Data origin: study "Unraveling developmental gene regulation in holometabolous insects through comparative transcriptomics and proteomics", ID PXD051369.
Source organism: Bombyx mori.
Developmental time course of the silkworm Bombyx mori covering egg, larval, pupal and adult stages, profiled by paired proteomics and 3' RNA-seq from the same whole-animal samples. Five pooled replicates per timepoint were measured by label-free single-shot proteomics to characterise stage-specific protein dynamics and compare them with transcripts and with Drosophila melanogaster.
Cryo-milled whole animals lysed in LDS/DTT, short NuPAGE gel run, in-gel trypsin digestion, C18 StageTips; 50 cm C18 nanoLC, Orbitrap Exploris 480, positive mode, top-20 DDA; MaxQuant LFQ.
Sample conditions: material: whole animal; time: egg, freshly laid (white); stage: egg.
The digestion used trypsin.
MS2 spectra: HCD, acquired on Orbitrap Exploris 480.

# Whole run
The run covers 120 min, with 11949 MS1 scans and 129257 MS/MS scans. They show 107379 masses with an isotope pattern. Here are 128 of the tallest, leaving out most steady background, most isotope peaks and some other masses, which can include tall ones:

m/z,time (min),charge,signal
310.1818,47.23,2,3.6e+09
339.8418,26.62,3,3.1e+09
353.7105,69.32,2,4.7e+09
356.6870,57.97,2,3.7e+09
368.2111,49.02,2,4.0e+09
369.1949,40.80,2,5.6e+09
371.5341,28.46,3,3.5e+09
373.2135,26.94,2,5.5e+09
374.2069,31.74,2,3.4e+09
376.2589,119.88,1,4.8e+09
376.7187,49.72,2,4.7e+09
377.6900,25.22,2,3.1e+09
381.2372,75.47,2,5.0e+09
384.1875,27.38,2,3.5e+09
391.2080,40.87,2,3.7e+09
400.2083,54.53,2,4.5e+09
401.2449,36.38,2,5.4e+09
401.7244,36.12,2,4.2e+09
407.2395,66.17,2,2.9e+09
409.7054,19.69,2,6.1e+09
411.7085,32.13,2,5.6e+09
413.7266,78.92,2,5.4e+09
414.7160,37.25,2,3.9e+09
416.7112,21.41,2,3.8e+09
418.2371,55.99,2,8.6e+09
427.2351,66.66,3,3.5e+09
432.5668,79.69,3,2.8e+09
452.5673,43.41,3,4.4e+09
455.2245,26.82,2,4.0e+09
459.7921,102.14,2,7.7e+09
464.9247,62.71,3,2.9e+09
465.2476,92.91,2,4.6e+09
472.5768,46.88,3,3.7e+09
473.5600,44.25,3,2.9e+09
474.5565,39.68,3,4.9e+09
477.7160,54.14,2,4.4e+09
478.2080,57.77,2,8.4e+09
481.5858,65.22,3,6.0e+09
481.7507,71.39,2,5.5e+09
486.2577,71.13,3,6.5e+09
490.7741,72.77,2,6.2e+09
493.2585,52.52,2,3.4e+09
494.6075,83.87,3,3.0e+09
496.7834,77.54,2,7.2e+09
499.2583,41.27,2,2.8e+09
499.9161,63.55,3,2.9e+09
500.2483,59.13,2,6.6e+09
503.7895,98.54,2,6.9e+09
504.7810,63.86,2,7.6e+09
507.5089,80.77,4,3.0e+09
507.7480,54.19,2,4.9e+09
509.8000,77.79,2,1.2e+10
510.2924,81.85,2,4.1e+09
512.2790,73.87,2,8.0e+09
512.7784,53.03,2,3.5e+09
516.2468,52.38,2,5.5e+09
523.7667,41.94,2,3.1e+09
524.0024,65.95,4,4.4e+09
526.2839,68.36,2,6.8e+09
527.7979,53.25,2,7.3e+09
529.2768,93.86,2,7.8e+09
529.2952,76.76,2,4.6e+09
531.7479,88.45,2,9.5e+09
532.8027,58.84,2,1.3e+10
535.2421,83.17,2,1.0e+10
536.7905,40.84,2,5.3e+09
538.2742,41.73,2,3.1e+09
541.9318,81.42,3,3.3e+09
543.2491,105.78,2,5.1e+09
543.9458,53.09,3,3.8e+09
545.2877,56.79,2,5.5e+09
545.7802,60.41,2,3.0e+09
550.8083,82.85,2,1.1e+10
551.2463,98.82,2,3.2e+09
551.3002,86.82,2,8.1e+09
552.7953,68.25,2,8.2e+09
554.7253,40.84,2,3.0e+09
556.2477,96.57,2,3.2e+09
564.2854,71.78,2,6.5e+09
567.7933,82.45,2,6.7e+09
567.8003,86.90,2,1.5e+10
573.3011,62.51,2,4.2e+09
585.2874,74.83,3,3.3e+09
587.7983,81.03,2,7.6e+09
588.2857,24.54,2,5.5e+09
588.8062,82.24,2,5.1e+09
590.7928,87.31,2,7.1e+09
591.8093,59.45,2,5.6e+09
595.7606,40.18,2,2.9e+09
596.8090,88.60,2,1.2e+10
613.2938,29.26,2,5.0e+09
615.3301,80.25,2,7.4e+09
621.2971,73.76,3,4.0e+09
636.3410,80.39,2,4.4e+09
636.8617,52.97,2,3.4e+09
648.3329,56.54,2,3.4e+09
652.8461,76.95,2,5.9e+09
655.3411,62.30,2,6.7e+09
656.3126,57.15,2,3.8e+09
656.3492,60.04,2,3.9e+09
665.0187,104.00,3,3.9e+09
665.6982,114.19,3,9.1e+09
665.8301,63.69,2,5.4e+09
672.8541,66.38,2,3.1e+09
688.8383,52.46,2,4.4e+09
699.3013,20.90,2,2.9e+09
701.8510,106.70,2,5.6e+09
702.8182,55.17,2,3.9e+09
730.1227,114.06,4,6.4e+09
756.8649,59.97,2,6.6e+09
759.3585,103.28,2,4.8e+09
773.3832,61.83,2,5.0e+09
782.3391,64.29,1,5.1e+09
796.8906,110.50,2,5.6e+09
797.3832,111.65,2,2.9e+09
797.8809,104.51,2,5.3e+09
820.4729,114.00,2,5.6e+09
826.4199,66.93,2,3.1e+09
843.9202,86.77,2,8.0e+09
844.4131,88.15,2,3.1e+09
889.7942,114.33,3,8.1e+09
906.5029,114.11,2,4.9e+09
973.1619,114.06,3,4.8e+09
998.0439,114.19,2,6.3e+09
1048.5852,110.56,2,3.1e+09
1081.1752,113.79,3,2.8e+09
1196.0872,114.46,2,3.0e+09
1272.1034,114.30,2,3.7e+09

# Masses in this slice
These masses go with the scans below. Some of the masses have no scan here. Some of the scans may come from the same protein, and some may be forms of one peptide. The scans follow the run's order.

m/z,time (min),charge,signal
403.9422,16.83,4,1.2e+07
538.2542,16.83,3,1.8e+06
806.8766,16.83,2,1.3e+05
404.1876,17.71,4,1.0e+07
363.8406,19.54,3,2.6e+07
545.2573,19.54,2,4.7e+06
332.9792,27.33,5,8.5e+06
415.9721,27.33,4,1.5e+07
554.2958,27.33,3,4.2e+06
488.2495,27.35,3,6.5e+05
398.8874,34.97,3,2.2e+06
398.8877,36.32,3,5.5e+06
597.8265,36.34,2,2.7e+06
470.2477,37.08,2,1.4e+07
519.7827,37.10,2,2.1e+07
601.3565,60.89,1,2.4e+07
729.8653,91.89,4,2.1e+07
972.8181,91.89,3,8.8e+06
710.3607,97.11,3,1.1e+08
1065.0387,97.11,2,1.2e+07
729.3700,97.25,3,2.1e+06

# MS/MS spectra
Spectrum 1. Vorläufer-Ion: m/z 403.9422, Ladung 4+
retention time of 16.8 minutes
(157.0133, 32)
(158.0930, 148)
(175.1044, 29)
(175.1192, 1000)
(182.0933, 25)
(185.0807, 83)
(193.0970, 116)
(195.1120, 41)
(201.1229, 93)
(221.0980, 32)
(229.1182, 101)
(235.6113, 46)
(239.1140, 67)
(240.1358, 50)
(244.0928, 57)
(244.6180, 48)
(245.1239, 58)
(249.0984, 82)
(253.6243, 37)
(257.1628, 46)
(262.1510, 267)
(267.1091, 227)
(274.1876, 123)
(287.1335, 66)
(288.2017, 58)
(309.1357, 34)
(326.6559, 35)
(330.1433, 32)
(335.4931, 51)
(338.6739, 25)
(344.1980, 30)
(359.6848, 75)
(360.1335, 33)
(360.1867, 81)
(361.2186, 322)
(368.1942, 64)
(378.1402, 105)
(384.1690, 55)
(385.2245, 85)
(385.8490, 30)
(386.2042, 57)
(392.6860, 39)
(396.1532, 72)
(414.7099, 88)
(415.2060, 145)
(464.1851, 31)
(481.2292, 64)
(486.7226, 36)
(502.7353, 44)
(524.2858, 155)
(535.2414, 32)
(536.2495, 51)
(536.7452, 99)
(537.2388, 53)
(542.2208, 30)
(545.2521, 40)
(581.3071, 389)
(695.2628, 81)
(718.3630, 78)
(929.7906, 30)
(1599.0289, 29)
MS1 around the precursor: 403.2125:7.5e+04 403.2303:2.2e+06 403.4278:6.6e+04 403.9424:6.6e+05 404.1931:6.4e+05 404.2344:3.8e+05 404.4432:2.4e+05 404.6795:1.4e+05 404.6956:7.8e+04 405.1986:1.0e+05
Identified fragments: 175.1192 is y1 +R, 262.1510 is y2 +S, 361.2186 is y3 +V, 524.2858 is y4 +Y, 581.3071 is y5 +G, 718.3630 is y6 +H, 359.6848 is y6++, 481.2292 is y8++ +DQ, 545.2521 is y9++ +Q, 267.1091 is b2 +HE, 396.1532 is b3 +E, 326.6559 is b5++ +KQ, 384.1690 is b6++ +D, 158.0930 is y1-NH3, 245.1239 is y2-NH3, 414.7099 is y7-H2O++, 415.2060 is y7-NH3++, 536.2495 is y9-H2O++, 536.7452 is y9-NH3++, 249.0984 is b2-H2O, 378.1402 is b3-H2O, 253.6243 is b4-H2O++, 239.1140 is a2, 244.0928 is internal QD, 257.1628 is internal KQ, 368.1942 is internal EKQ-H2O, 386.2042 is internal EKQ
Shortlist:
- HEEKQDQHGYVSR	99%

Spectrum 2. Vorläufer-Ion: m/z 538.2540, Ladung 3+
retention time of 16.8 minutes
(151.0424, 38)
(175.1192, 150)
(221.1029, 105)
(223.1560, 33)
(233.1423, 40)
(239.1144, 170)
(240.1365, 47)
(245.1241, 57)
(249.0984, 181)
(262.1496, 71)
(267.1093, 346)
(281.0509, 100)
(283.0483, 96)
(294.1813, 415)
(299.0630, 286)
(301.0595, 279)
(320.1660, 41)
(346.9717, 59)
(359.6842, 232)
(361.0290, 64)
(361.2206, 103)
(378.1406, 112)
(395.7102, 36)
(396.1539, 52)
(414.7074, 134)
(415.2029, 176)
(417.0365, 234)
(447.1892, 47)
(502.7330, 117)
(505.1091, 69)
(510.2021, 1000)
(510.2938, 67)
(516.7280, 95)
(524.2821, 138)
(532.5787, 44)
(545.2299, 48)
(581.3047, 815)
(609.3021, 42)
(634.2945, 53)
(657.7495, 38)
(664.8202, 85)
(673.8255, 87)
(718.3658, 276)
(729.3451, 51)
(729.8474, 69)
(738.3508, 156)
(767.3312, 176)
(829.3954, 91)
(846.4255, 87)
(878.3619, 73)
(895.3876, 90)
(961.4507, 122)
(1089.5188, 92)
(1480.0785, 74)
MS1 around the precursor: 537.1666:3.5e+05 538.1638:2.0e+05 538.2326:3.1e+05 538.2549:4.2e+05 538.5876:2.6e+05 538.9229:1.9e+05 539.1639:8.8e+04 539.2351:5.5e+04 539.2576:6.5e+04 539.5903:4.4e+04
Same neutral mass as scan 1, at another charge and at about the same time. The peaks in common include that scan's b3, y1, y2, y3, y4, y5, y6 and y6++.
Identified fragments: 175.1192 is y1 +R, 262.1496 is y2 +S, 361.2206 is y3 +V, 524.2821 is y4 +Y, 581.3047 is y5 +G, 718.3658 is y6 +H, 359.6842 is y6++, 846.4255 is y7 +Q, 961.4507 is y8 +D, 1089.5188 is y9 +Q, 609.3021 is y10++ +K, 673.8255 is y11++ +E, 738.3508 is y12++ +E, 267.1093 is b2 +HE, 396.1539 is b3 +E, 767.3312 is b6 +KQD, 895.3876 is b7 +Q, 516.7280 is b8++ +H, 545.2299 is b9++ +G, 245.1241 is y2-NH3, 829.3954 is y7-NH3, 414.7074 is y7-H2O++, 415.2029 is y7-NH3++, 664.8202 is y11-H2O++, 729.3451 is y12-H2O++, 729.8474 is y12-NH3++, 249.0984 is b2-H2O, 378.1406 is b3-H2O, 634.2945 is b5-H2O, 878.3619 is b7-NH3, 239.1144 is a2, 532.5787 is precursor-NH3+++
Shortlist:
- HEEKQDQHGYVSR	99%

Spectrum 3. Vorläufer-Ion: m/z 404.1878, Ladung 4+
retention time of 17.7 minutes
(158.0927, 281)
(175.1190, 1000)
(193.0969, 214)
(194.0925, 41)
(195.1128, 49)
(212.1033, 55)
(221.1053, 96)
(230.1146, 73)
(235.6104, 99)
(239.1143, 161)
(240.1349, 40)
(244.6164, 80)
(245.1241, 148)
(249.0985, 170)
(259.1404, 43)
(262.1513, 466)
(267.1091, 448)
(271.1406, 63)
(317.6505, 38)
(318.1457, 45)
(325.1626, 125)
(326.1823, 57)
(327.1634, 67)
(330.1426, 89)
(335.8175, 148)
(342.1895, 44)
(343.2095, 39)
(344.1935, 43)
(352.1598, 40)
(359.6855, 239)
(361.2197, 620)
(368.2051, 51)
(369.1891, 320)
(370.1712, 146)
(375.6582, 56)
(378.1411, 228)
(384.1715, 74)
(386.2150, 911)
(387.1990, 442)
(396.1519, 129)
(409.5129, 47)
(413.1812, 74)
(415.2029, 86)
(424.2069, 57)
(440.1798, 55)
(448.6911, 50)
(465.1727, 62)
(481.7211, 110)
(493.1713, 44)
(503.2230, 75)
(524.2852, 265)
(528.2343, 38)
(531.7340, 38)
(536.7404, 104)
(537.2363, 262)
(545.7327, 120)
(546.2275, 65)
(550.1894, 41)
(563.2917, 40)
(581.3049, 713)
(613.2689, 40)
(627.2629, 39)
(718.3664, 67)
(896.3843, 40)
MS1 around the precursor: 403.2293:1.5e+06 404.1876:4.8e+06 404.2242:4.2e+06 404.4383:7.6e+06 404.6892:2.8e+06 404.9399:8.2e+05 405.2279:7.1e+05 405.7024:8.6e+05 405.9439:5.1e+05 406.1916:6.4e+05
Compared with scan 2, this peptide measures about 0.98 Da heavier. Shared peaks include scan 2's b3, y1, y2, y3, y4, y5, y6 and y6++. Shifted by that mass, divided by the ion's charge: that scan's b9++ to 545.7327.
Identified fragments: 175.1190 is y1 +R, 262.1513 is y2 +S, 361.2197 is y3 +V, 524.2852 is y4 +Y, 581.3049 is y5 +G, 718.3664 is y6 +H, 359.6855 is y6++, 424.2069 is y7++ +Q[Deamidated], 481.7211 is y8++ +D, 267.1091 is b2 +HE, 396.1519 is b3 +E, 384.1715 is b6++ +KQD, 448.6911 is b7++ +Q[Deamidated], 545.7327 is b9++ +HG, 627.2629 is b10++ +Y, 158.0927 is y1-NH3, 245.1241 is y2-NH3, 343.2095 is y3-H2O, 344.1935 is y3-NH3, 563.2917 is y5-H2O, 415.2029 is y7-H2O++, 536.7404 is y9-H2O++, 537.2363 is y9-NH3++, 249.0985 is b2-H2O, 378.1411 is b3-H2O, 317.6505 is b5-H2O++, 318.1457 is b5-NH3++, 375.6582 is b6-NH3++, 440.1798 is b7-NH3++, 239.1143 is a2
Shortlist:
- HEEKQDQ[Deamidated]HGYVSR	99%

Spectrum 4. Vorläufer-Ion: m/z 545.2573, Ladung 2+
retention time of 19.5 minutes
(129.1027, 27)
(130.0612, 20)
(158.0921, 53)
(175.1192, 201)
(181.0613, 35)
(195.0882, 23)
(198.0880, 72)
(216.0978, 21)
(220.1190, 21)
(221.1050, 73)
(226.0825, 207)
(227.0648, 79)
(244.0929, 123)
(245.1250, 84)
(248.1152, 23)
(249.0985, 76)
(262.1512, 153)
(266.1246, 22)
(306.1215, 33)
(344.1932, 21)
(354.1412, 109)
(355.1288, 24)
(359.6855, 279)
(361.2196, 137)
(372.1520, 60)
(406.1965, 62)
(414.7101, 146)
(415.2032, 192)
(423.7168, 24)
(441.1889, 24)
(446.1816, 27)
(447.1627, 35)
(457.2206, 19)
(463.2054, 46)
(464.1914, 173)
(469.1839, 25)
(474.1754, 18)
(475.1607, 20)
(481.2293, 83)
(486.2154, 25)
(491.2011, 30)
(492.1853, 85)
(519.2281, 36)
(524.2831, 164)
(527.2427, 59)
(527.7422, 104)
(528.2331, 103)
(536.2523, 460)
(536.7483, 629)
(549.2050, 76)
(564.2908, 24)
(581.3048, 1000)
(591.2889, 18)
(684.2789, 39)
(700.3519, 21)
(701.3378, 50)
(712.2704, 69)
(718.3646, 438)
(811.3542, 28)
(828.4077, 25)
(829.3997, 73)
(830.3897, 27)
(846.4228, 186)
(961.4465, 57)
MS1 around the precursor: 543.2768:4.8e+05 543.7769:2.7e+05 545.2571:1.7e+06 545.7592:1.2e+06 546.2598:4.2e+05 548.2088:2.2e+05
Relative to scan 1, this peptide measures about 523.24 Da lighter. Recurring here: scan 1's y1, y2, y3, y4, y5, y6, y6++ and y8++.
Identified fragments: 175.1192 is y1 +R, 262.1512 is y2 +S, 361.2196 is y3 +V, 524.2831 is y4 +Y, 581.3048 is y5 +G, 718.3646 is y6 +H, 359.6855 is y6++, 846.4228 is y7 +Q, 423.7168 is y7++, 961.4465 is y8 +D, 481.2293 is y8++, 244.0929 is b2 +QD, 372.1520 is b3 +Q, 158.0921 is y1-NH3, 245.1250 is y2-NH3, 344.1932 is y3-NH3, 700.3519 is y6-H2O, 701.3378 is y6-NH3, 828.4077 is y7-H2O, 829.3997 is y7-NH3, 414.7101 is y7-H2O++, 415.2032 is y7-NH3++, 226.0825 is b2-H2O, 227.0648 is b2-NH3, 354.1412 is b3-H2O, 355.1288 is b3-NH3, 491.2011 is b4-H2O, 492.1853 is b4-NH3, 549.2050 is b5-NH3, 712.2704 is b6-NH3, 216.0978 is a2, 536.2523 is precursor-H2O++, 536.7483 is precursor-NH3++, 195.0882 is internal HG, 266.1246 is internal QH, 457.2206 is internal HGYV
Shortlist:
- QDQHGYVSR	99%

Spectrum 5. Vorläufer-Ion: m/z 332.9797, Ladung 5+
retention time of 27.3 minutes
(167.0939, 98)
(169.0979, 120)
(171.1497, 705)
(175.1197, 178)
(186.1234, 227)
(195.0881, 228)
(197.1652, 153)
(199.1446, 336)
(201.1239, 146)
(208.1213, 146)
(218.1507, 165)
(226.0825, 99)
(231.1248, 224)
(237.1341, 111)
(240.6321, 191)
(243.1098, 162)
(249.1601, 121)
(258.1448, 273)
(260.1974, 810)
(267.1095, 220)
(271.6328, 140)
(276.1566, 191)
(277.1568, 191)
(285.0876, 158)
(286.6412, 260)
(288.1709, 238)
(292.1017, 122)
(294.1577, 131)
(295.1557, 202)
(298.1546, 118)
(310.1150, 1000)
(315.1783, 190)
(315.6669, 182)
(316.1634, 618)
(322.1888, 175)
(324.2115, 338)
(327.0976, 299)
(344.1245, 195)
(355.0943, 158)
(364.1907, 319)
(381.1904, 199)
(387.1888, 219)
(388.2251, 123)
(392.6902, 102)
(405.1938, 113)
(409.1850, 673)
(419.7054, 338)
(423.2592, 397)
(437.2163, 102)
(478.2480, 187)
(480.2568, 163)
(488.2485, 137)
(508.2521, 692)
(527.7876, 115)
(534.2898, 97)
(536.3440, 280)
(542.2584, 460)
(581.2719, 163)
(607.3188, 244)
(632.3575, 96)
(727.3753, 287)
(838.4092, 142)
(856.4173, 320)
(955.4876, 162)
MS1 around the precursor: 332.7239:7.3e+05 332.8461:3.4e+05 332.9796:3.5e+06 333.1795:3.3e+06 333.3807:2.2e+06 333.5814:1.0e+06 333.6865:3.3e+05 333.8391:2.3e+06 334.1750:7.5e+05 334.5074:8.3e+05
Identified fragments: 276.1566 is y2 +EK, 542.2584 is y4 +HE, 271.6328 is y4++, 727.3753 is y6 +GK, 364.1907 is y6++, 856.4173 is y7 +E, 955.4876 is y8 +V, 478.2480 is y8++, 488.2485 is y13+++, 199.1446 is b2 +VV, 508.2521 is b5 +DGH, 607.3188 is b6 +V, 258.1448 is y2-H2O, 387.1888 is y3-H2O, 838.4092 is y7-H2O, 419.7054 is y7-H2O++, 295.1557 is b6-H2O++, 171.1497 is a2, 480.2568 is a5, 294.1577 is internal GHV, 310.1150 is internal DGH, 409.1850 is internal VDGH
Shortlist:
- VVDGHVVVEGKHEEK	99%

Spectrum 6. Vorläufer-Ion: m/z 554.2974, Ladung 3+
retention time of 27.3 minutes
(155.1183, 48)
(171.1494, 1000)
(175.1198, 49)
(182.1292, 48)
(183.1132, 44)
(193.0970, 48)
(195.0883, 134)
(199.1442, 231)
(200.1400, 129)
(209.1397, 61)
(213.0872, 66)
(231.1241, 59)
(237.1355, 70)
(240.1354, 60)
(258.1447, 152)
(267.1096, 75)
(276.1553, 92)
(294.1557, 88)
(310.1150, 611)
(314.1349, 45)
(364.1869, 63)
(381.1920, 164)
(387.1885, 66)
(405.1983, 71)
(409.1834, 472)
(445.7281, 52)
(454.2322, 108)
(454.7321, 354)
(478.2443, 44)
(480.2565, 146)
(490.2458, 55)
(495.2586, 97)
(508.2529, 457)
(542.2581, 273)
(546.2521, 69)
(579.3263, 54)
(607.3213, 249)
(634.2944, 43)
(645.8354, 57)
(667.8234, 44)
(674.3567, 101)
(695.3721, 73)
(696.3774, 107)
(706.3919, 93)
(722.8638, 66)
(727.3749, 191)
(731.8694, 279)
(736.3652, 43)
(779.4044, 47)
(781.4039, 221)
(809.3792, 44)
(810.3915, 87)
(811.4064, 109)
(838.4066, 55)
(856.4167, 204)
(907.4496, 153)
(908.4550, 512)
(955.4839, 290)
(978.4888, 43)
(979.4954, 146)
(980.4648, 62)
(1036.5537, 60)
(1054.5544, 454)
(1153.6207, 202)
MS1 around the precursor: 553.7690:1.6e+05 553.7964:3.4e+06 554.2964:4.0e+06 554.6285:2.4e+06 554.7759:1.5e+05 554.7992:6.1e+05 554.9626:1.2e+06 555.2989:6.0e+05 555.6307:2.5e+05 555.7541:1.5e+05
The same neutral mass as scan 5, at another charge and at about the same time. Recurring here: that scan's b6, y2, y4, y6, y6++, y7, y8 and y8++.
Identified fragments: 276.1553 is y2 +EK, 405.1983 is y3 +E, 542.2581 is y4 +H, 727.3749 is y6 +GK, 364.1869 is y6++, 856.4167 is y7 +E, 955.4839 is y8 +V, 478.2443 is y8++, 1054.5544 is y9 +V, 1153.6207 is y10 +V, 674.3567 is y12++ +GH, 731.8694 is y13++ +D, 781.4039 is y14++ +V, 199.1442 is b2 +VV, 508.2529 is b5 +DGH, 607.3213 is b6 +V, 706.3919 is b7 +V, 258.1447 is y2-H2O, 387.1885 is y3-H2O, 838.4066 is y7-H2O, 722.8638 is y13-H2O++, 490.2458 is b5-H2O, 171.1494 is a2, 480.2565 is a5, 579.3263 is a6, 195.0883 is internal GH, 209.1397 is internal HV-CO, 237.1355 is internal HV, 267.1096 is internal HE, 294.1557 is internal GHV, 310.1150 is internal DGH, 409.1834 is internal VDGH
Shortlist:
- VVDGHVVVEGKHEEK	90%

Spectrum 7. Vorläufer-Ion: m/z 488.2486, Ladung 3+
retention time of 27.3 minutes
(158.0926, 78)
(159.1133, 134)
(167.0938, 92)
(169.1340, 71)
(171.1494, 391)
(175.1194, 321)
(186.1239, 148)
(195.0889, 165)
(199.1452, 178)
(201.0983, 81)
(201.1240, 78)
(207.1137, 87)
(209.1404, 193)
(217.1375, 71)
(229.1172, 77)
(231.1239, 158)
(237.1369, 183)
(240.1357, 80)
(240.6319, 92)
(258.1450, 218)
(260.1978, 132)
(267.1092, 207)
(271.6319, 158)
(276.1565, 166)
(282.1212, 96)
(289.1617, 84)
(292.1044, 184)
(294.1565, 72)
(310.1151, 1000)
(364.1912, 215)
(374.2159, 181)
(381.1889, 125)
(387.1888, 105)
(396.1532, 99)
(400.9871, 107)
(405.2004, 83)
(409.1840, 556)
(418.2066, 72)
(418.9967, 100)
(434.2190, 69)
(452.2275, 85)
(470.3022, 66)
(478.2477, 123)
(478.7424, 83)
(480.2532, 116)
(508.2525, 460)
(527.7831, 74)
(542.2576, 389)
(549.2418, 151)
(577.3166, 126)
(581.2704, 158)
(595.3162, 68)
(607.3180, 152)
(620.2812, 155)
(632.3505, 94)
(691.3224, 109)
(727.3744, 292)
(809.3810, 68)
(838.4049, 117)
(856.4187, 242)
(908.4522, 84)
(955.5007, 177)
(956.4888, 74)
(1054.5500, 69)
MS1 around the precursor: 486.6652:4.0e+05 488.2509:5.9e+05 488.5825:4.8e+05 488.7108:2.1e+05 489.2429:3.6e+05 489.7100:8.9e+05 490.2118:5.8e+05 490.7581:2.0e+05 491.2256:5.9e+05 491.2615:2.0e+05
Compared with scan 5, the neutral mass is about 198.14 Da lighter. The two peak together, so the shorter may have broken off the longer in the ion source. The peaks in common include that scan's y2, y4, y4++, y6, y6++, y7 and y8++. Moved by the same mass: that scan's b5 to 310.1151 (b3 here), b6 to 409.1840 (b4 here).
Identified fragments: 276.1565 is y2 +EK, 405.2004 is y3 +E, 542.2576 is y4 +H, 271.6319 is y4++, 727.3744 is y6 +GK, 364.1912 is y6++, 856.4187 is y7 +E, 478.2477 is y8++ +V, 1054.5500 is y9 +V, 527.7831 is y9++, 577.3166 is y10++ +V, 310.1151 is b3 +DGH, 409.1840 is b4 +V, 508.2525 is b5 +V, 607.3180 is b6 +V, 258.1450 is y2-H2O, 387.1888 is y3-H2O, 838.4049 is y7-H2O, 292.1044 is b3-H2O, 282.1212 is a3, 381.1889 is a4, 167.0938 is internal GH-CO, 171.1494 is internal VV-CO, 186.1239 is internal GK, 195.0889 is internal GH, 199.1452 is internal VV, 201.1240 is internal VE-CO, 209.1404 is internal HV-CO, 229.1172 is internal VE, 237.1369 is internal HV, 267.1092 is internal HE, 294.1565 is internal GHV, 396.1532 is internal HEE, 452.2275 is internal EGKH
Shortlist:
- DGHVVVEGKHEEK	99%

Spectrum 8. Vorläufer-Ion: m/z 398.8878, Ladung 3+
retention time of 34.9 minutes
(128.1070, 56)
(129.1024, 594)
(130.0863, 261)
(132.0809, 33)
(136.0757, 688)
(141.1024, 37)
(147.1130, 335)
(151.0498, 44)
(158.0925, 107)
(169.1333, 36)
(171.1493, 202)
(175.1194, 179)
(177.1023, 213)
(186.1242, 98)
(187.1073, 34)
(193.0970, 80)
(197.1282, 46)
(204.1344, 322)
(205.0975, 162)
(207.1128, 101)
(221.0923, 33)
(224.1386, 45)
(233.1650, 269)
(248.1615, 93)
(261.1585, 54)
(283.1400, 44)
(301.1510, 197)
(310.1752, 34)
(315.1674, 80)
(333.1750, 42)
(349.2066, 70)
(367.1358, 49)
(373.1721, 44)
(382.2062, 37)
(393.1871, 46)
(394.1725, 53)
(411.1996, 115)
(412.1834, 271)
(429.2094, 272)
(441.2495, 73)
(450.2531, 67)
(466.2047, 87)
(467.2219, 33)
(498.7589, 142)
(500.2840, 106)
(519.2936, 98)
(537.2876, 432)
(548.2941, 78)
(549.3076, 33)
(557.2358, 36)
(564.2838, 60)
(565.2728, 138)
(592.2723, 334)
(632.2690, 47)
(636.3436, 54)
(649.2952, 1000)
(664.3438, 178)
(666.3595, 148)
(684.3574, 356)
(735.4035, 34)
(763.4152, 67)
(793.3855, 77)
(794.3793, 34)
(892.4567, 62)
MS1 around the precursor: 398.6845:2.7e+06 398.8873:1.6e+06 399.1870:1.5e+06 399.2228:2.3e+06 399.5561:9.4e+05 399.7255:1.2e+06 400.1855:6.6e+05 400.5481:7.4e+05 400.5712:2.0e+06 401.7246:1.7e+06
Relative to scan 6, this peptide measures about 466.23 Da lighter. Moved by the same mass, divided by the ion's charge: that scan's y12++ to 441.2495 (y8++ here), y13++ to 498.7589 (y9++ here), y14++ to 548.2941 (y10++ here).
Identified fragments: 147.1130 is y1 +K, 204.1344 is y2 +G, 333.1750 is y3 +E, 441.2495 is y8++, 498.7589 is y9++ +D, 548.2941 is y10++ +V, 565.2728 is b5, 283.1400 is b5++, 664.3438 is b6 +V, 763.4152 is b7 +V, 382.2062 is b7++, 129.1024 is y1-H2O, 130.0863 is y1-NH3, 186.1242 is y2-H2O, 187.1073 is y2-NH3, 315.1674 is y3-H2O, 171.1493 is a2, 636.3436 is a6, 367.1358 is internal DGH[Carbamidomethyl], 466.2047 is internal VDGH[Carbamidomethyl]
Shortlist:
- VVDGH[Carbamidomethyl]VVVEGK	70%

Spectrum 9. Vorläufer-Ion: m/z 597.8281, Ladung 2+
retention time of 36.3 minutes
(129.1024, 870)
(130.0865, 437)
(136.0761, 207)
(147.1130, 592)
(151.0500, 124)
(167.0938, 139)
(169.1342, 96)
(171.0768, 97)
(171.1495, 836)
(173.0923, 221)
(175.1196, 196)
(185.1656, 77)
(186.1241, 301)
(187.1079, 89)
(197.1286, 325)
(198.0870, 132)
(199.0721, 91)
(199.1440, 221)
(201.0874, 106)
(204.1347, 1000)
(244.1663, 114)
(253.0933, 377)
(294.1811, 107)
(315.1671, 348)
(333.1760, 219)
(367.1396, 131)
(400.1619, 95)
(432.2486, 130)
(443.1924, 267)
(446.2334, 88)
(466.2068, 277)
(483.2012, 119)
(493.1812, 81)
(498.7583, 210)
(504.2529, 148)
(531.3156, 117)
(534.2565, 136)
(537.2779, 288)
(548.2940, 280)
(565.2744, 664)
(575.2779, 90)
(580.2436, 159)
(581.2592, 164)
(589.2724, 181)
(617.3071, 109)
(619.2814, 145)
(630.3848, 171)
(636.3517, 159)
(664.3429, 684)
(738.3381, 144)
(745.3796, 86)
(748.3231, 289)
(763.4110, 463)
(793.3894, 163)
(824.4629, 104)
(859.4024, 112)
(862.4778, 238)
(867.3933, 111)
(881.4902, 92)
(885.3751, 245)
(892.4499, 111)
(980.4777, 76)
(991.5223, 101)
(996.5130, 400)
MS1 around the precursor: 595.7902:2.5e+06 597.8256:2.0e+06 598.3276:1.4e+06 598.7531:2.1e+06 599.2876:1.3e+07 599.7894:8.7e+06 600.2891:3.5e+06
Relative to scan 6, this peptide measures about 466.23 Da lighter. Shared peaks include scan 6's b2. Shifted by that mass, divided by the ion's charge: scan 6's y13++ to 498.7583 (y9++ here), y14++ to 548.2940 (y10++ here).
Identified fragments: 147.1130 is y1 +K, 204.1347 is y2 +G, 333.1760 is y3 +E, 432.2486 is y4 +V, 531.3156 is y5 +V, 630.3848 is y6 +V, 824.4629 is y7 +H[Carbamidomethyl], 881.4902 is y8 +G, 996.5130 is y9 +D, 498.7583 is y9++, 548.2940 is y10++ +V, 199.1440 is b2 +VV, 565.2744 is b5 +DGH[Carbamidomethyl], 664.3429 is b6 +V, 763.4110 is b7 +V, 862.4778 is b8 +V, 991.5223 is b9 +E, 129.1024 is y1-H2O, 130.0865 is y1-NH3, 186.1241 is y2-H2O, 187.1079 is y2-NH3, 315.1671 is y3-H2O, 171.1495 is a2, 537.2779 is a5, 636.3517 is a6, 367.1396 is internal DGH[Carbamidomethyl], 466.2068 is internal VDGH[Carbamidomethyl]
Shortlist:
- VVDGH[Carbamidomethyl]VVVEGK	90%

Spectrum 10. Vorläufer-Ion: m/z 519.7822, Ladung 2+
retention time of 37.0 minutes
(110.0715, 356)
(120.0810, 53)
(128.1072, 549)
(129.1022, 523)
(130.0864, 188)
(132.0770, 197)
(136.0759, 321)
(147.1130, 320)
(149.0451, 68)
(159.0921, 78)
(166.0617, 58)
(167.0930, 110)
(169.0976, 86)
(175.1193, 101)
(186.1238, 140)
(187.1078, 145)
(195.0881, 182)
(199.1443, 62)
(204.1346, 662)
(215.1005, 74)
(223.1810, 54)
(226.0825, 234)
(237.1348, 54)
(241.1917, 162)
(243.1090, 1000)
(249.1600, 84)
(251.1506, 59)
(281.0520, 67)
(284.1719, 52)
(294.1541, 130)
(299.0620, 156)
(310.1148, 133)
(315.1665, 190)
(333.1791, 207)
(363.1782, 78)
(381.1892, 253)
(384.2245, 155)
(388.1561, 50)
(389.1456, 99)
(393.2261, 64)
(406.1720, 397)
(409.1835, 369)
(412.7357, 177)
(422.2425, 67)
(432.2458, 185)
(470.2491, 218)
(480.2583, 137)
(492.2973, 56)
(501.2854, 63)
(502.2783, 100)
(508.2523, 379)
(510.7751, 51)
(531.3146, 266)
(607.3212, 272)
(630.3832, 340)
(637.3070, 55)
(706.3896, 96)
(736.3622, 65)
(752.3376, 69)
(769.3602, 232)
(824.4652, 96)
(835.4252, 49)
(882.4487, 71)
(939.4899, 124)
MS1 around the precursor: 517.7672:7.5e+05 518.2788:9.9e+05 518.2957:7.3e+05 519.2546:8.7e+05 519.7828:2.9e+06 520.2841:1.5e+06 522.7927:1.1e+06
Against scan 9, the neutral mass is about 156.09 Da lighter. Shared peaks include scan 9's y1, y2, y3, y4, y5 and y6. Moved by the same mass: that scan's b5 to 409.1835 (b4 here), b6 to 508.2523 (b5 here), b7 to 607.3212 (b6 here), b8 to 706.3896 (b7 here), b9 to 835.4252 (b8 here).
Identified fragments: 147.1130 is y1 +K, 204.1346 is y2 +G, 333.1791 is y3 +E, 432.2458 is y4 +V, 531.3146 is y5 +V, 630.3832 is y6 +V, 384.2245 is y7++ +H, 824.4652 is y8 +G, 412.7357 is y8++, 939.4899 is y9 +D, 470.2491 is y9++, 215.1005 is b2 +VD, 409.1835 is b4 +GH, 508.2523 is b5 +V, 607.3212 is b6 +V, 706.3896 is b7 +V, 835.4252 is b8 +E, 129.1022 is y1-H2O, 130.0864 is y1-NH3, 186.1238 is y2-H2O, 315.1665 is y3-H2O, 187.1078 is a2, 381.1892 is a4, 480.2583 is a5, 510.7751 is precursor-H2O++, 167.0930 is internal GH-CO, 195.0881 is internal GH, 199.1443 is internal VV, 237.1348 is internal HV, 294.1541 is internal GHV, 310.1148 is internal DGH, 393.2261 is internal GHVV, 110.0715 is immonium H
Shortlist:
- VDGHVVVEGK	99%

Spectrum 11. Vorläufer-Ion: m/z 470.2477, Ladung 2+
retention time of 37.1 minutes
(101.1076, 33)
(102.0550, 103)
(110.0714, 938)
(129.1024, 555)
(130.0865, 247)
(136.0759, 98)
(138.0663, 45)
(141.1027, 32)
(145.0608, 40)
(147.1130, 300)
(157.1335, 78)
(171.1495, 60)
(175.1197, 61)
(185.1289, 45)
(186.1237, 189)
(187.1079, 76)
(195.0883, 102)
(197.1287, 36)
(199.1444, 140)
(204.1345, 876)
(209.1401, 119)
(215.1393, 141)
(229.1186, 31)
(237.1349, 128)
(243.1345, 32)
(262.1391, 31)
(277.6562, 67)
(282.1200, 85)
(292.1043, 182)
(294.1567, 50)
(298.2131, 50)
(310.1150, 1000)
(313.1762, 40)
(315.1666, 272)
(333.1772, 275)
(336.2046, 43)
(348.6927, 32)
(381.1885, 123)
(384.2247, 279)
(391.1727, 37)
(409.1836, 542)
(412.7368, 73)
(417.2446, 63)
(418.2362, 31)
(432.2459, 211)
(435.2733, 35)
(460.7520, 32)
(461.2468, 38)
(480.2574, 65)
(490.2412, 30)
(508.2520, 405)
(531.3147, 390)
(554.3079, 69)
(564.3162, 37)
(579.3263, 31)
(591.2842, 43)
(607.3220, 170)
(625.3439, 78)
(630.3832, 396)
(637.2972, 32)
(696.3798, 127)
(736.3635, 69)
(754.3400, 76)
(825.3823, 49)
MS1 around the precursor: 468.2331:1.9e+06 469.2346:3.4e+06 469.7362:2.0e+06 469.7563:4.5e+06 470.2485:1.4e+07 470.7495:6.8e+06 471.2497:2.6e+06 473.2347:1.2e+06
Relative to scan 10, this peptide measures about 99.07 Da lighter. The peaks in common include that scan's y1, y2, y3, y4, y5, y6, y7++ and y8++. Shifted by that mass: scan 10's b4 to 310.1150 (b3 here), b5 to 409.1836 (b4 here), b6 to 508.2520 (b5 here), b7 to 607.3220 (b6 here), b8 to 736.3635 (b7 here).
Identified fragments: 147.1130 is y1 +K, 204.1345 is y2 +G, 333.1772 is y3 +E, 432.2459 is y4 +V, 531.3147 is y5 +V, 630.3832 is y6 +V, 384.2247 is y7++ +H, 412.7368 is y8++ +G, 310.1150 is b3 +DGH, 409.1836 is b4 +V, 508.2520 is b5 +V, 607.3220 is b6 +V, 736.3635 is b7 +E, 129.1024 is y1-H2O, 130.0865 is y1-NH3, 186.1237 is y2-H2O, 187.1079 is y2-NH3, 315.1666 is y3-H2O, 292.1043 is b3-H2O, 391.1727 is b4-H2O, 490.2412 is b5-H2O, 145.0608 is a2, 282.1200 is a3, 381.1885 is a4, 480.2574 is a5, 579.3263 is a6, 461.2468 is precursor-H2O++, 171.1495 is internal VV-CO, 195.0883 is internal GH, 199.1444 is internal VV, 209.1401 is internal HV-CO, 229.1186 is internal VE, 237.1349 is internal HV, 294.1567 is internal GHV, 298.2131 is internal VVV, 336.2046 is internal HVV, 435.2733 is internal HVVV, 101.1076 is immonium K, 102.0550 is immonium E, 110.0714 is immonium H
Shortlist:
- DGHVVVEGK	99%

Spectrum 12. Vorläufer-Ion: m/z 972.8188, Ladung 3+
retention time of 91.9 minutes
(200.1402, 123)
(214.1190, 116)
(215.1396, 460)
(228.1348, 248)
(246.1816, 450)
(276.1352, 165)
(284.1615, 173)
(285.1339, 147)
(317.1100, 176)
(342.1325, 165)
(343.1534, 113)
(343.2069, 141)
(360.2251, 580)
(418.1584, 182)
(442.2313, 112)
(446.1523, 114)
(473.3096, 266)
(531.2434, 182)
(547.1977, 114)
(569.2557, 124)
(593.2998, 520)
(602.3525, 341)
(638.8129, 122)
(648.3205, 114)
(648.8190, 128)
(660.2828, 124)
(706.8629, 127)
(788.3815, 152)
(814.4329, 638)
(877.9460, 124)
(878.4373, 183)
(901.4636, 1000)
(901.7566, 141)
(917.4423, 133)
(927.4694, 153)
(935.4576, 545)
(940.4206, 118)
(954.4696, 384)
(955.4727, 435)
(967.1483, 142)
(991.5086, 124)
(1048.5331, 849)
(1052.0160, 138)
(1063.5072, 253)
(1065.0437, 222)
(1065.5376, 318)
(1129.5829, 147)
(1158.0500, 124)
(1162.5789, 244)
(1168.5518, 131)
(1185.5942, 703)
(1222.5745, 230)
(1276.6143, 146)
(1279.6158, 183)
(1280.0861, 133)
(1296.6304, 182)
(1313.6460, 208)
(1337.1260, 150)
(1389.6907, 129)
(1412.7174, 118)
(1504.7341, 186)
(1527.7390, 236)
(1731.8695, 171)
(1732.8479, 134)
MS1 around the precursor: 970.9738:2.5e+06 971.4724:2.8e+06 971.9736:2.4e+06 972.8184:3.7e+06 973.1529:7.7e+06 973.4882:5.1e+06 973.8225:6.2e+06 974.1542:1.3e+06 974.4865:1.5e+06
Identified fragments: 246.1816 is y2 +VK, 360.2251 is y3 +N, 473.3096 is y4 +I, 602.3525 is y5 +E, 814.4329 is y7 +PD, 901.4636 is y8 +S, 1048.5331 is y9 +F, 1185.5942 is y10 +H, 593.2998 is y10++, 1313.6460 is y11 +Q, 1412.7174 is y12 +V, 706.8629 is y12++, 1527.7390 is y13 +D, 877.9460 is y15++ +NI, 927.4694 is y16++ +V, 991.5086 is y17++ +Q, 1065.0437 is y18++ +F, 215.1396 is b2 +IT, 531.2434 is b5 +SND, 660.2828 is b6 +E, 788.3815 is b7 +K, 935.4576 is b8 +F, 1063.5072 is b9 +Q, 1162.5789 is b10 +V, 1276.6143 is b11 +N, 638.8129 is b11++, 1389.6907 is b12 +I, 1504.7341 is b13 +D, 1731.8695 is b15 +VQ, 1052.0160 is b18++ +HFS, 1158.0500 is b20++ +PD, 1222.5745 is b21++ +E, 442.2313 is y8-H2O++, 1168.5518 is y10-NH3, 1296.6304 is y11-NH3, 648.3205 is y11-H2O++, 648.8190 is y11-NH3++, 284.1615 is b3-H2O, 917.4423 is b8-H2O, 967.1483 is precursor-NH3+++, 200.1402 is internal QV-CO, 214.1190 is internal VN, 228.1348 is internal QV, 276.1352 is internal FQ, 285.1339 is internal HF, 317.1100 is internal SND, 342.1325 is internal PDE, 418.1584 is internal TSND, 446.1523 is internal SNDE, 569.2557 is internal PDEIN, 1065.5376 is y18++ iso1
Shortlist:
- ITSNDEKFQVNIDVQHFSPDEINVK	99%

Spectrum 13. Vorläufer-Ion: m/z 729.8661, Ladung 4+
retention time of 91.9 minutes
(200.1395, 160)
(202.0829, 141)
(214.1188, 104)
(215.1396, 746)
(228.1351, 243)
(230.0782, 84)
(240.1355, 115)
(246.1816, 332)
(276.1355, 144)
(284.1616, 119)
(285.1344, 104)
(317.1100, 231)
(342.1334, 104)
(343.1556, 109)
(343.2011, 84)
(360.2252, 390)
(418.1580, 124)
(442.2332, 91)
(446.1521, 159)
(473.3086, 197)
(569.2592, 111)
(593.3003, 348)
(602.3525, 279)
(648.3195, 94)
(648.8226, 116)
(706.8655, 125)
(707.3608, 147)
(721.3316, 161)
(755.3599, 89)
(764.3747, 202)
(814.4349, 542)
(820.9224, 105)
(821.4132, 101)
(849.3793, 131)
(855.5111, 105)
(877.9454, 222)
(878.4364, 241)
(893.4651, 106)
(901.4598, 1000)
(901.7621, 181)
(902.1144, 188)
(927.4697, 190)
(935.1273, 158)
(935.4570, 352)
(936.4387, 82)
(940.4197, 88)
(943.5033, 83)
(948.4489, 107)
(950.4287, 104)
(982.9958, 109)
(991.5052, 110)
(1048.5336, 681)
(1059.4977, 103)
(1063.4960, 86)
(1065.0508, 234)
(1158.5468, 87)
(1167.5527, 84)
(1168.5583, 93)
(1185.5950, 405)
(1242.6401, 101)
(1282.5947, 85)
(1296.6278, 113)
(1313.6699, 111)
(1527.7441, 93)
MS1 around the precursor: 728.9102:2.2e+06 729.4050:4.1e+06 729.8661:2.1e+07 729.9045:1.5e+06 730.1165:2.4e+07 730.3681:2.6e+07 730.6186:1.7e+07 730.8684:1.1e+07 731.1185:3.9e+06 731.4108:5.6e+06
The same neutral mass as scan 12, at another charge and at about the same time. The peaks in common include scan 12's y10++, y11, y12++, y13, y15++, y16++, y17++ and y18++.
Identified fragments: 246.1816 is y2 +VK, 360.2252 is y3 +N, 473.3086 is y4 +I, 602.3525 is y5 +E, 814.4349 is y7 +PD, 901.4598 is y8 +S, 1048.5336 is y9 +F, 1185.5950 is y10 +H, 593.3003 is y10++, 1313.6699 is y11 +Q, 706.8655 is y12++ +V, 1527.7441 is y13 +D, 764.3747 is y13++, 820.9224 is y14++ +I, 877.9454 is y15++ +N, 927.4697 is y16++ +V, 991.5052 is y17++ +Q, 1065.0508 is y18++ +F, 935.1273 is y24+++, 215.1396 is b2 +IT, 935.4570 is b8, 1063.4960 is b9 +Q, 343.2011 is y3-NH3, 442.2332 is y8-H2O++, 1168.5583 is y10-NH3, 1296.6278 is y11-NH3, 648.3195 is y11-H2O++, 648.8226 is y11-NH3++, 982.9958 is y17-NH3++, 284.1616 is b3-H2O, 200.1395 is internal QV-CO, 202.0829 is internal SN, 214.1188 is internal VN, 228.1351 is internal QV, 230.0782 is internal ND, 276.1355 is internal FQ, 285.1344 is internal HF, 317.1100 is internal SND, 342.1334 is internal PDE, 418.1580 is internal TSND, 446.1521 is internal SNDE, 569.2592 is internal PDEIN, 707.3608 is y12++ iso1
Shortlist:
- ITSNDEKFQVNIDVQHFSPDEINVK	99%

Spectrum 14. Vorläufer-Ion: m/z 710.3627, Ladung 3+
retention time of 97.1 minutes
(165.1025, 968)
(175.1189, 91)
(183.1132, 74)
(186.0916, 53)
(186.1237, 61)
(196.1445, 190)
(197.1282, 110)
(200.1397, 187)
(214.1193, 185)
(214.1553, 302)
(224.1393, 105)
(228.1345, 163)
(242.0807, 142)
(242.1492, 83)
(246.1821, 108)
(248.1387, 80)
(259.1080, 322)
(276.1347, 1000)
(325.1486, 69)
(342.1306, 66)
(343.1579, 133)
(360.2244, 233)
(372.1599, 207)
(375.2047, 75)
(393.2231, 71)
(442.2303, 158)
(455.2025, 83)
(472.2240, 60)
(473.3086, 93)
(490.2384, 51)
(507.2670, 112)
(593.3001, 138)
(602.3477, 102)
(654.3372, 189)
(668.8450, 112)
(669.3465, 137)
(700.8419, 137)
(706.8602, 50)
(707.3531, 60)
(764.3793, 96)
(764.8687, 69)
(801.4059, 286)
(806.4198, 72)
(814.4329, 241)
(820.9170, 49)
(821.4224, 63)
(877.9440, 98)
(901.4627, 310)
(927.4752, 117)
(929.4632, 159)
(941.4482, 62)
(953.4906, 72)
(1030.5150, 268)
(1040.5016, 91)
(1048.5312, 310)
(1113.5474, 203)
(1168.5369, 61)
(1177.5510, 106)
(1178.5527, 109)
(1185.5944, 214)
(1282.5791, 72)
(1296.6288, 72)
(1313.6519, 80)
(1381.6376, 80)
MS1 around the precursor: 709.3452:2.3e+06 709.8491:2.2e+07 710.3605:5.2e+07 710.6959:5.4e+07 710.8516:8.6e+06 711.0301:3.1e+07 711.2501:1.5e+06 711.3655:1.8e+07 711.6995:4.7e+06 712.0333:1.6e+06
Relative to scan 12, this peptide measures about 787.37 Da lighter. Recurring here: scan 12's y7, y8, y9, y10, y10++, y11, y15++ and y16++. Shifted by that mass: that scan's b9 to 276.1347 (b2 here), b10 to 375.2047 (b3 here).
Identified fragments: 246.1821 is y2 +VK, 360.2244 is y3 +N, 473.3086 is y4 +I, 602.3477 is y5 +E, 814.4329 is y7 +PD, 901.4627 is y8 +S, 1048.5312 is y9 +F, 1185.5944 is y10 +H, 593.3001 is y10++, 1313.6519 is y11 +Q, 820.9170 is y14++ +IDV, 877.9440 is y15++ +N, 927.4752 is y16++ +V, 276.1347 is b2 +FQ, 375.2047 is b3 +V, 706.8602 is b12++, 442.2303 is y8-H2O++, 1030.5150 is y9-H2O, 1296.6288 is y11-NH3, 259.1080 is b2-NH3, 472.2240 is b4-NH3, 248.1387 is a2, 186.1237 is internal VN-CO, 200.1397 is internal QV-CO, 214.1193 is internal VN, 228.1345 is internal QV, 342.1306 is internal PDE, 821.4224 is y14++ iso1
Shortlist:
- FQVNIDVQHFSPDEINVK	99%
Probably mixed in: QIM[Oxidation]TQFFNFAR, 2+, precursor 709.85. Ions: 175.1189 is y1, 242.1492 is b2, 393.2231 is y3, 507.2670 is y4, 654.3372 is y5, 801.4059 is y6, 929.4632 is y7, 1177.5510 is y9

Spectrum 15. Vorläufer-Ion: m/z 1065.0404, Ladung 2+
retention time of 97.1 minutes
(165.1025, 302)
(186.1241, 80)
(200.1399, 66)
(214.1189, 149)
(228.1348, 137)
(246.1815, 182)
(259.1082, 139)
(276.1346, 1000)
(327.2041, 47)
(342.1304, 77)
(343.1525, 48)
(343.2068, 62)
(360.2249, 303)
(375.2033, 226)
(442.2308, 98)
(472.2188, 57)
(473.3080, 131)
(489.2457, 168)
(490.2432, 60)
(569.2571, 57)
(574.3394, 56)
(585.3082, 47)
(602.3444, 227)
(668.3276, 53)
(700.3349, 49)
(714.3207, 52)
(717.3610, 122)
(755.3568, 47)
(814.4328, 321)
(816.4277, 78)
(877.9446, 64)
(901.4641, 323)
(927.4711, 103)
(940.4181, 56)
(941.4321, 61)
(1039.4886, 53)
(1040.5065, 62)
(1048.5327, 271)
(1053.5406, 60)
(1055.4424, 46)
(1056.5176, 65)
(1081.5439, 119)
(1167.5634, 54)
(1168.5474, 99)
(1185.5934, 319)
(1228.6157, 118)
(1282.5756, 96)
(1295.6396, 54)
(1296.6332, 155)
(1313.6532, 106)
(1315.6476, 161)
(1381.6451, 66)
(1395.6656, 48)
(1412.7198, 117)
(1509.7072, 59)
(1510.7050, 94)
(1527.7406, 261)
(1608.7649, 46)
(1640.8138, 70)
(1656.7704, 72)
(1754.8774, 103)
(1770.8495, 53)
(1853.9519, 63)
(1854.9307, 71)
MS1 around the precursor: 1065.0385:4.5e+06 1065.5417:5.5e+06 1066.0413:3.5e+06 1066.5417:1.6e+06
The same neutral mass as scan 14, in a different charge state and at about the same time. The peaks in common include that scan's y4, y7, y8, y9, y10, y11, y15++ and y16++.
Identified fragments: 246.1815 is y2 +VK, 360.2249 is y3 +N, 473.3080 is y4 +I, 814.4328 is y7 +PDE, 901.4641 is y8 +S, 1048.5327 is y9 +F, 1185.5934 is y10 +H, 1313.6532 is y11 +Q, 1754.8774 is y15, 877.9446 is y15++, 1853.9519 is y16 +V, 927.4711 is y16++, 276.1346 is b2 +FQ, 375.2033 is b3 +V, 489.2457 is b4 +N, 717.3610 is b6 +ID, 816.4277 is b7 +V, 1081.5439 is b9 +QH, 1228.6157 is b10 +F, 1315.6476 is b11 +S, 1527.7406 is b13 +PD, 1656.7704 is b14 +E, 1295.6396 is y11-H2O, 1296.6332 is y11-NH3, 259.1082 is b2-NH3, 472.2188 is b4-NH3, 585.3082 is b5-NH3, 700.3349 is b6-NH3, 1395.6656 is b12-NH3, 1509.7072 is b13-H2O, 1510.7050 is b13-NH3, 755.3568 is b13-H2O++, 1056.5176 is precursor-NH3++, 186.1241 is internal VN-CO, 200.1399 is internal QV-CO, 214.1189 is internal VN, 228.1348 is internal QV, 327.2041 is internal VNI, 342.1304 is internal PDE, 442.2308 is internal VNID, 569.2571 is internal PDEIN, 668.3276 is internal PDEINV
Shortlist:
- FQVNIDVQHFSPDEINVK	99%

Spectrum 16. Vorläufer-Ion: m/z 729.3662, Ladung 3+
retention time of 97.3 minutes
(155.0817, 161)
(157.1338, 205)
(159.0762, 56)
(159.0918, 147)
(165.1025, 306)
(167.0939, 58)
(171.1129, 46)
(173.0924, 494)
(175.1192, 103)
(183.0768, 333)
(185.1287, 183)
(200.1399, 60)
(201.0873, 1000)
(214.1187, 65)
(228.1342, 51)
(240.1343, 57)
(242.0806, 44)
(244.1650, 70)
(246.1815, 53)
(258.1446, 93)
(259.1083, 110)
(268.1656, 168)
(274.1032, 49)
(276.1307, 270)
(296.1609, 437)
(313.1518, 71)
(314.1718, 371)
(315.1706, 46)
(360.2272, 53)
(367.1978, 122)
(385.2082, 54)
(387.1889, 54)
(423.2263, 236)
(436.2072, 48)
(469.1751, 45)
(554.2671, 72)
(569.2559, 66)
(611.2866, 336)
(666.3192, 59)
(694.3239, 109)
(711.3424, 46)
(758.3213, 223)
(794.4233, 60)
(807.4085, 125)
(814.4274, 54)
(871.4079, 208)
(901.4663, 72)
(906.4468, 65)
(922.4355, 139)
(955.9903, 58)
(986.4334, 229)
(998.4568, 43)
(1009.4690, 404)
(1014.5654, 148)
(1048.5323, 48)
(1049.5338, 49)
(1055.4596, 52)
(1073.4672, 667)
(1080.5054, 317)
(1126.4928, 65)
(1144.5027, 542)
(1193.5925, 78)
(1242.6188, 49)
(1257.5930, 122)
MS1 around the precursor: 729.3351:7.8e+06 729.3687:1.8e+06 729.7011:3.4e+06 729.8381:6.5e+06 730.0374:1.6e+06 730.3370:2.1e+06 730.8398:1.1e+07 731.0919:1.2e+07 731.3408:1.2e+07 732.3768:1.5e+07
Identified fragments: 246.1815 is y2 +VK, 360.2272 is y3 +N, 814.4274 is y7, 901.4663 is y8 +S, 1048.5323 is y9 +F, 1242.6188 is y10 +H[Carbamidomethyl], 906.4468 is y15++, 955.9903 is y16++ +V, 276.1307 is b2 +FQ, 259.1083 is b2-NH3, 1049.5338 is y9 iso1
Shortlist:
- FQVNIDVQH[Carbamidomethyl]FSPDEINVK	40%

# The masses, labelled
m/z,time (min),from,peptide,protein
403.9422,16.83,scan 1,HEEKQDQHGYVSR,SHSP domain-containing protein (A0A8R1WFA8)
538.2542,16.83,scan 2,HEEKQDQHGYVSR,SHSP domain-containing protein (A0A8R1WFA8)
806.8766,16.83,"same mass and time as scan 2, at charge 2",HEEKQDQHGYVSR,SHSP domain-containing protein (A0A8R1WFA8)
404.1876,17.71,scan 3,HEEKQDQ[Deamidated]HGYVSR,SHSP domain-containing protein (A0A8R1WFA8)
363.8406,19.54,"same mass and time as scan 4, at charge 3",QDQHGYVSR,SHSP domain-containing protein (A0A8R1WFA8)
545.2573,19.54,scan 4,QDQHGYVSR,SHSP domain-containing protein (A0A8R1WFA8)
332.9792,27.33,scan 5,VVDGHVVVEGKHEEK,SHSP domain-containing protein (A0A8R1WFA8)
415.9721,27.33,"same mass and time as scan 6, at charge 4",VVDGHVVVEGKHEEK,SHSP domain-containing protein (A0A8R1WFA8)
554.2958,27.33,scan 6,VVDGHVVVEGKHEEK,SHSP domain-containing protein (A0A8R1WFA8)
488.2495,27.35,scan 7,DGHVVVEGKHEEK,SHSP domain-containing protein (A0A8R1WFA8)
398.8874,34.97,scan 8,VVDGH[Carbamidomethyl]VVVEGK (uncertain),"SHSP domain-containing protein (A0A8R1WFA8), if the peptide is right"
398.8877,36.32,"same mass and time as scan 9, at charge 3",VVDGH[Carbamidomethyl]VVVEGK,SHSP domain-containing protein (A0A8R1WFA8)
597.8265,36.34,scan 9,VVDGH[Carbamidomethyl]VVVEGK,SHSP domain-containing protein (A0A8R1WFA8)
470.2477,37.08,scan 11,DGHVVVEGK,SHSP domain-containing protein (A0A8R1WFA8)
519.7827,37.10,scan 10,VDGHVVVEGK,SHSP domain-containing protein (A0A8R1WFA8)
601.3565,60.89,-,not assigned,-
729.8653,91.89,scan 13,ITSNDEKFQVNIDVQHFSPDEINVK,SHSP domain-containing protein (A0A8R1WFA8)
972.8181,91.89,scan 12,ITSNDEKFQVNIDVQHFSPDEINVK,SHSP domain-containing protein (A0A8R1WFA8)
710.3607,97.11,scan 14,FQVNIDVQHFSPDEINVK,SHSP domain-containing protein (A0A8R1WFA8)
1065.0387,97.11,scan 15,FQVNIDVQHFSPDEINVK,SHSP domain-containing protein (A0A8R1WFA8)
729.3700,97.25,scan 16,FQVNIDVQH[Carbamidomethyl]FSPDEINVK (only a guess),"SHSP domain-containing protein (A0A8R1WFA8), if the peptide is right"

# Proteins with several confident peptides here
- Scans 1, 2, 3, 4, 5, 6, 7, 9, 10, 11, 12, 13, 14 and 15: 9 peptides of SHSP domain-containing protein (101736652, A0A8R1WFA8). These scans cover residues 95-143 of its 210 residues. Scans 8 and 16 may belong here too.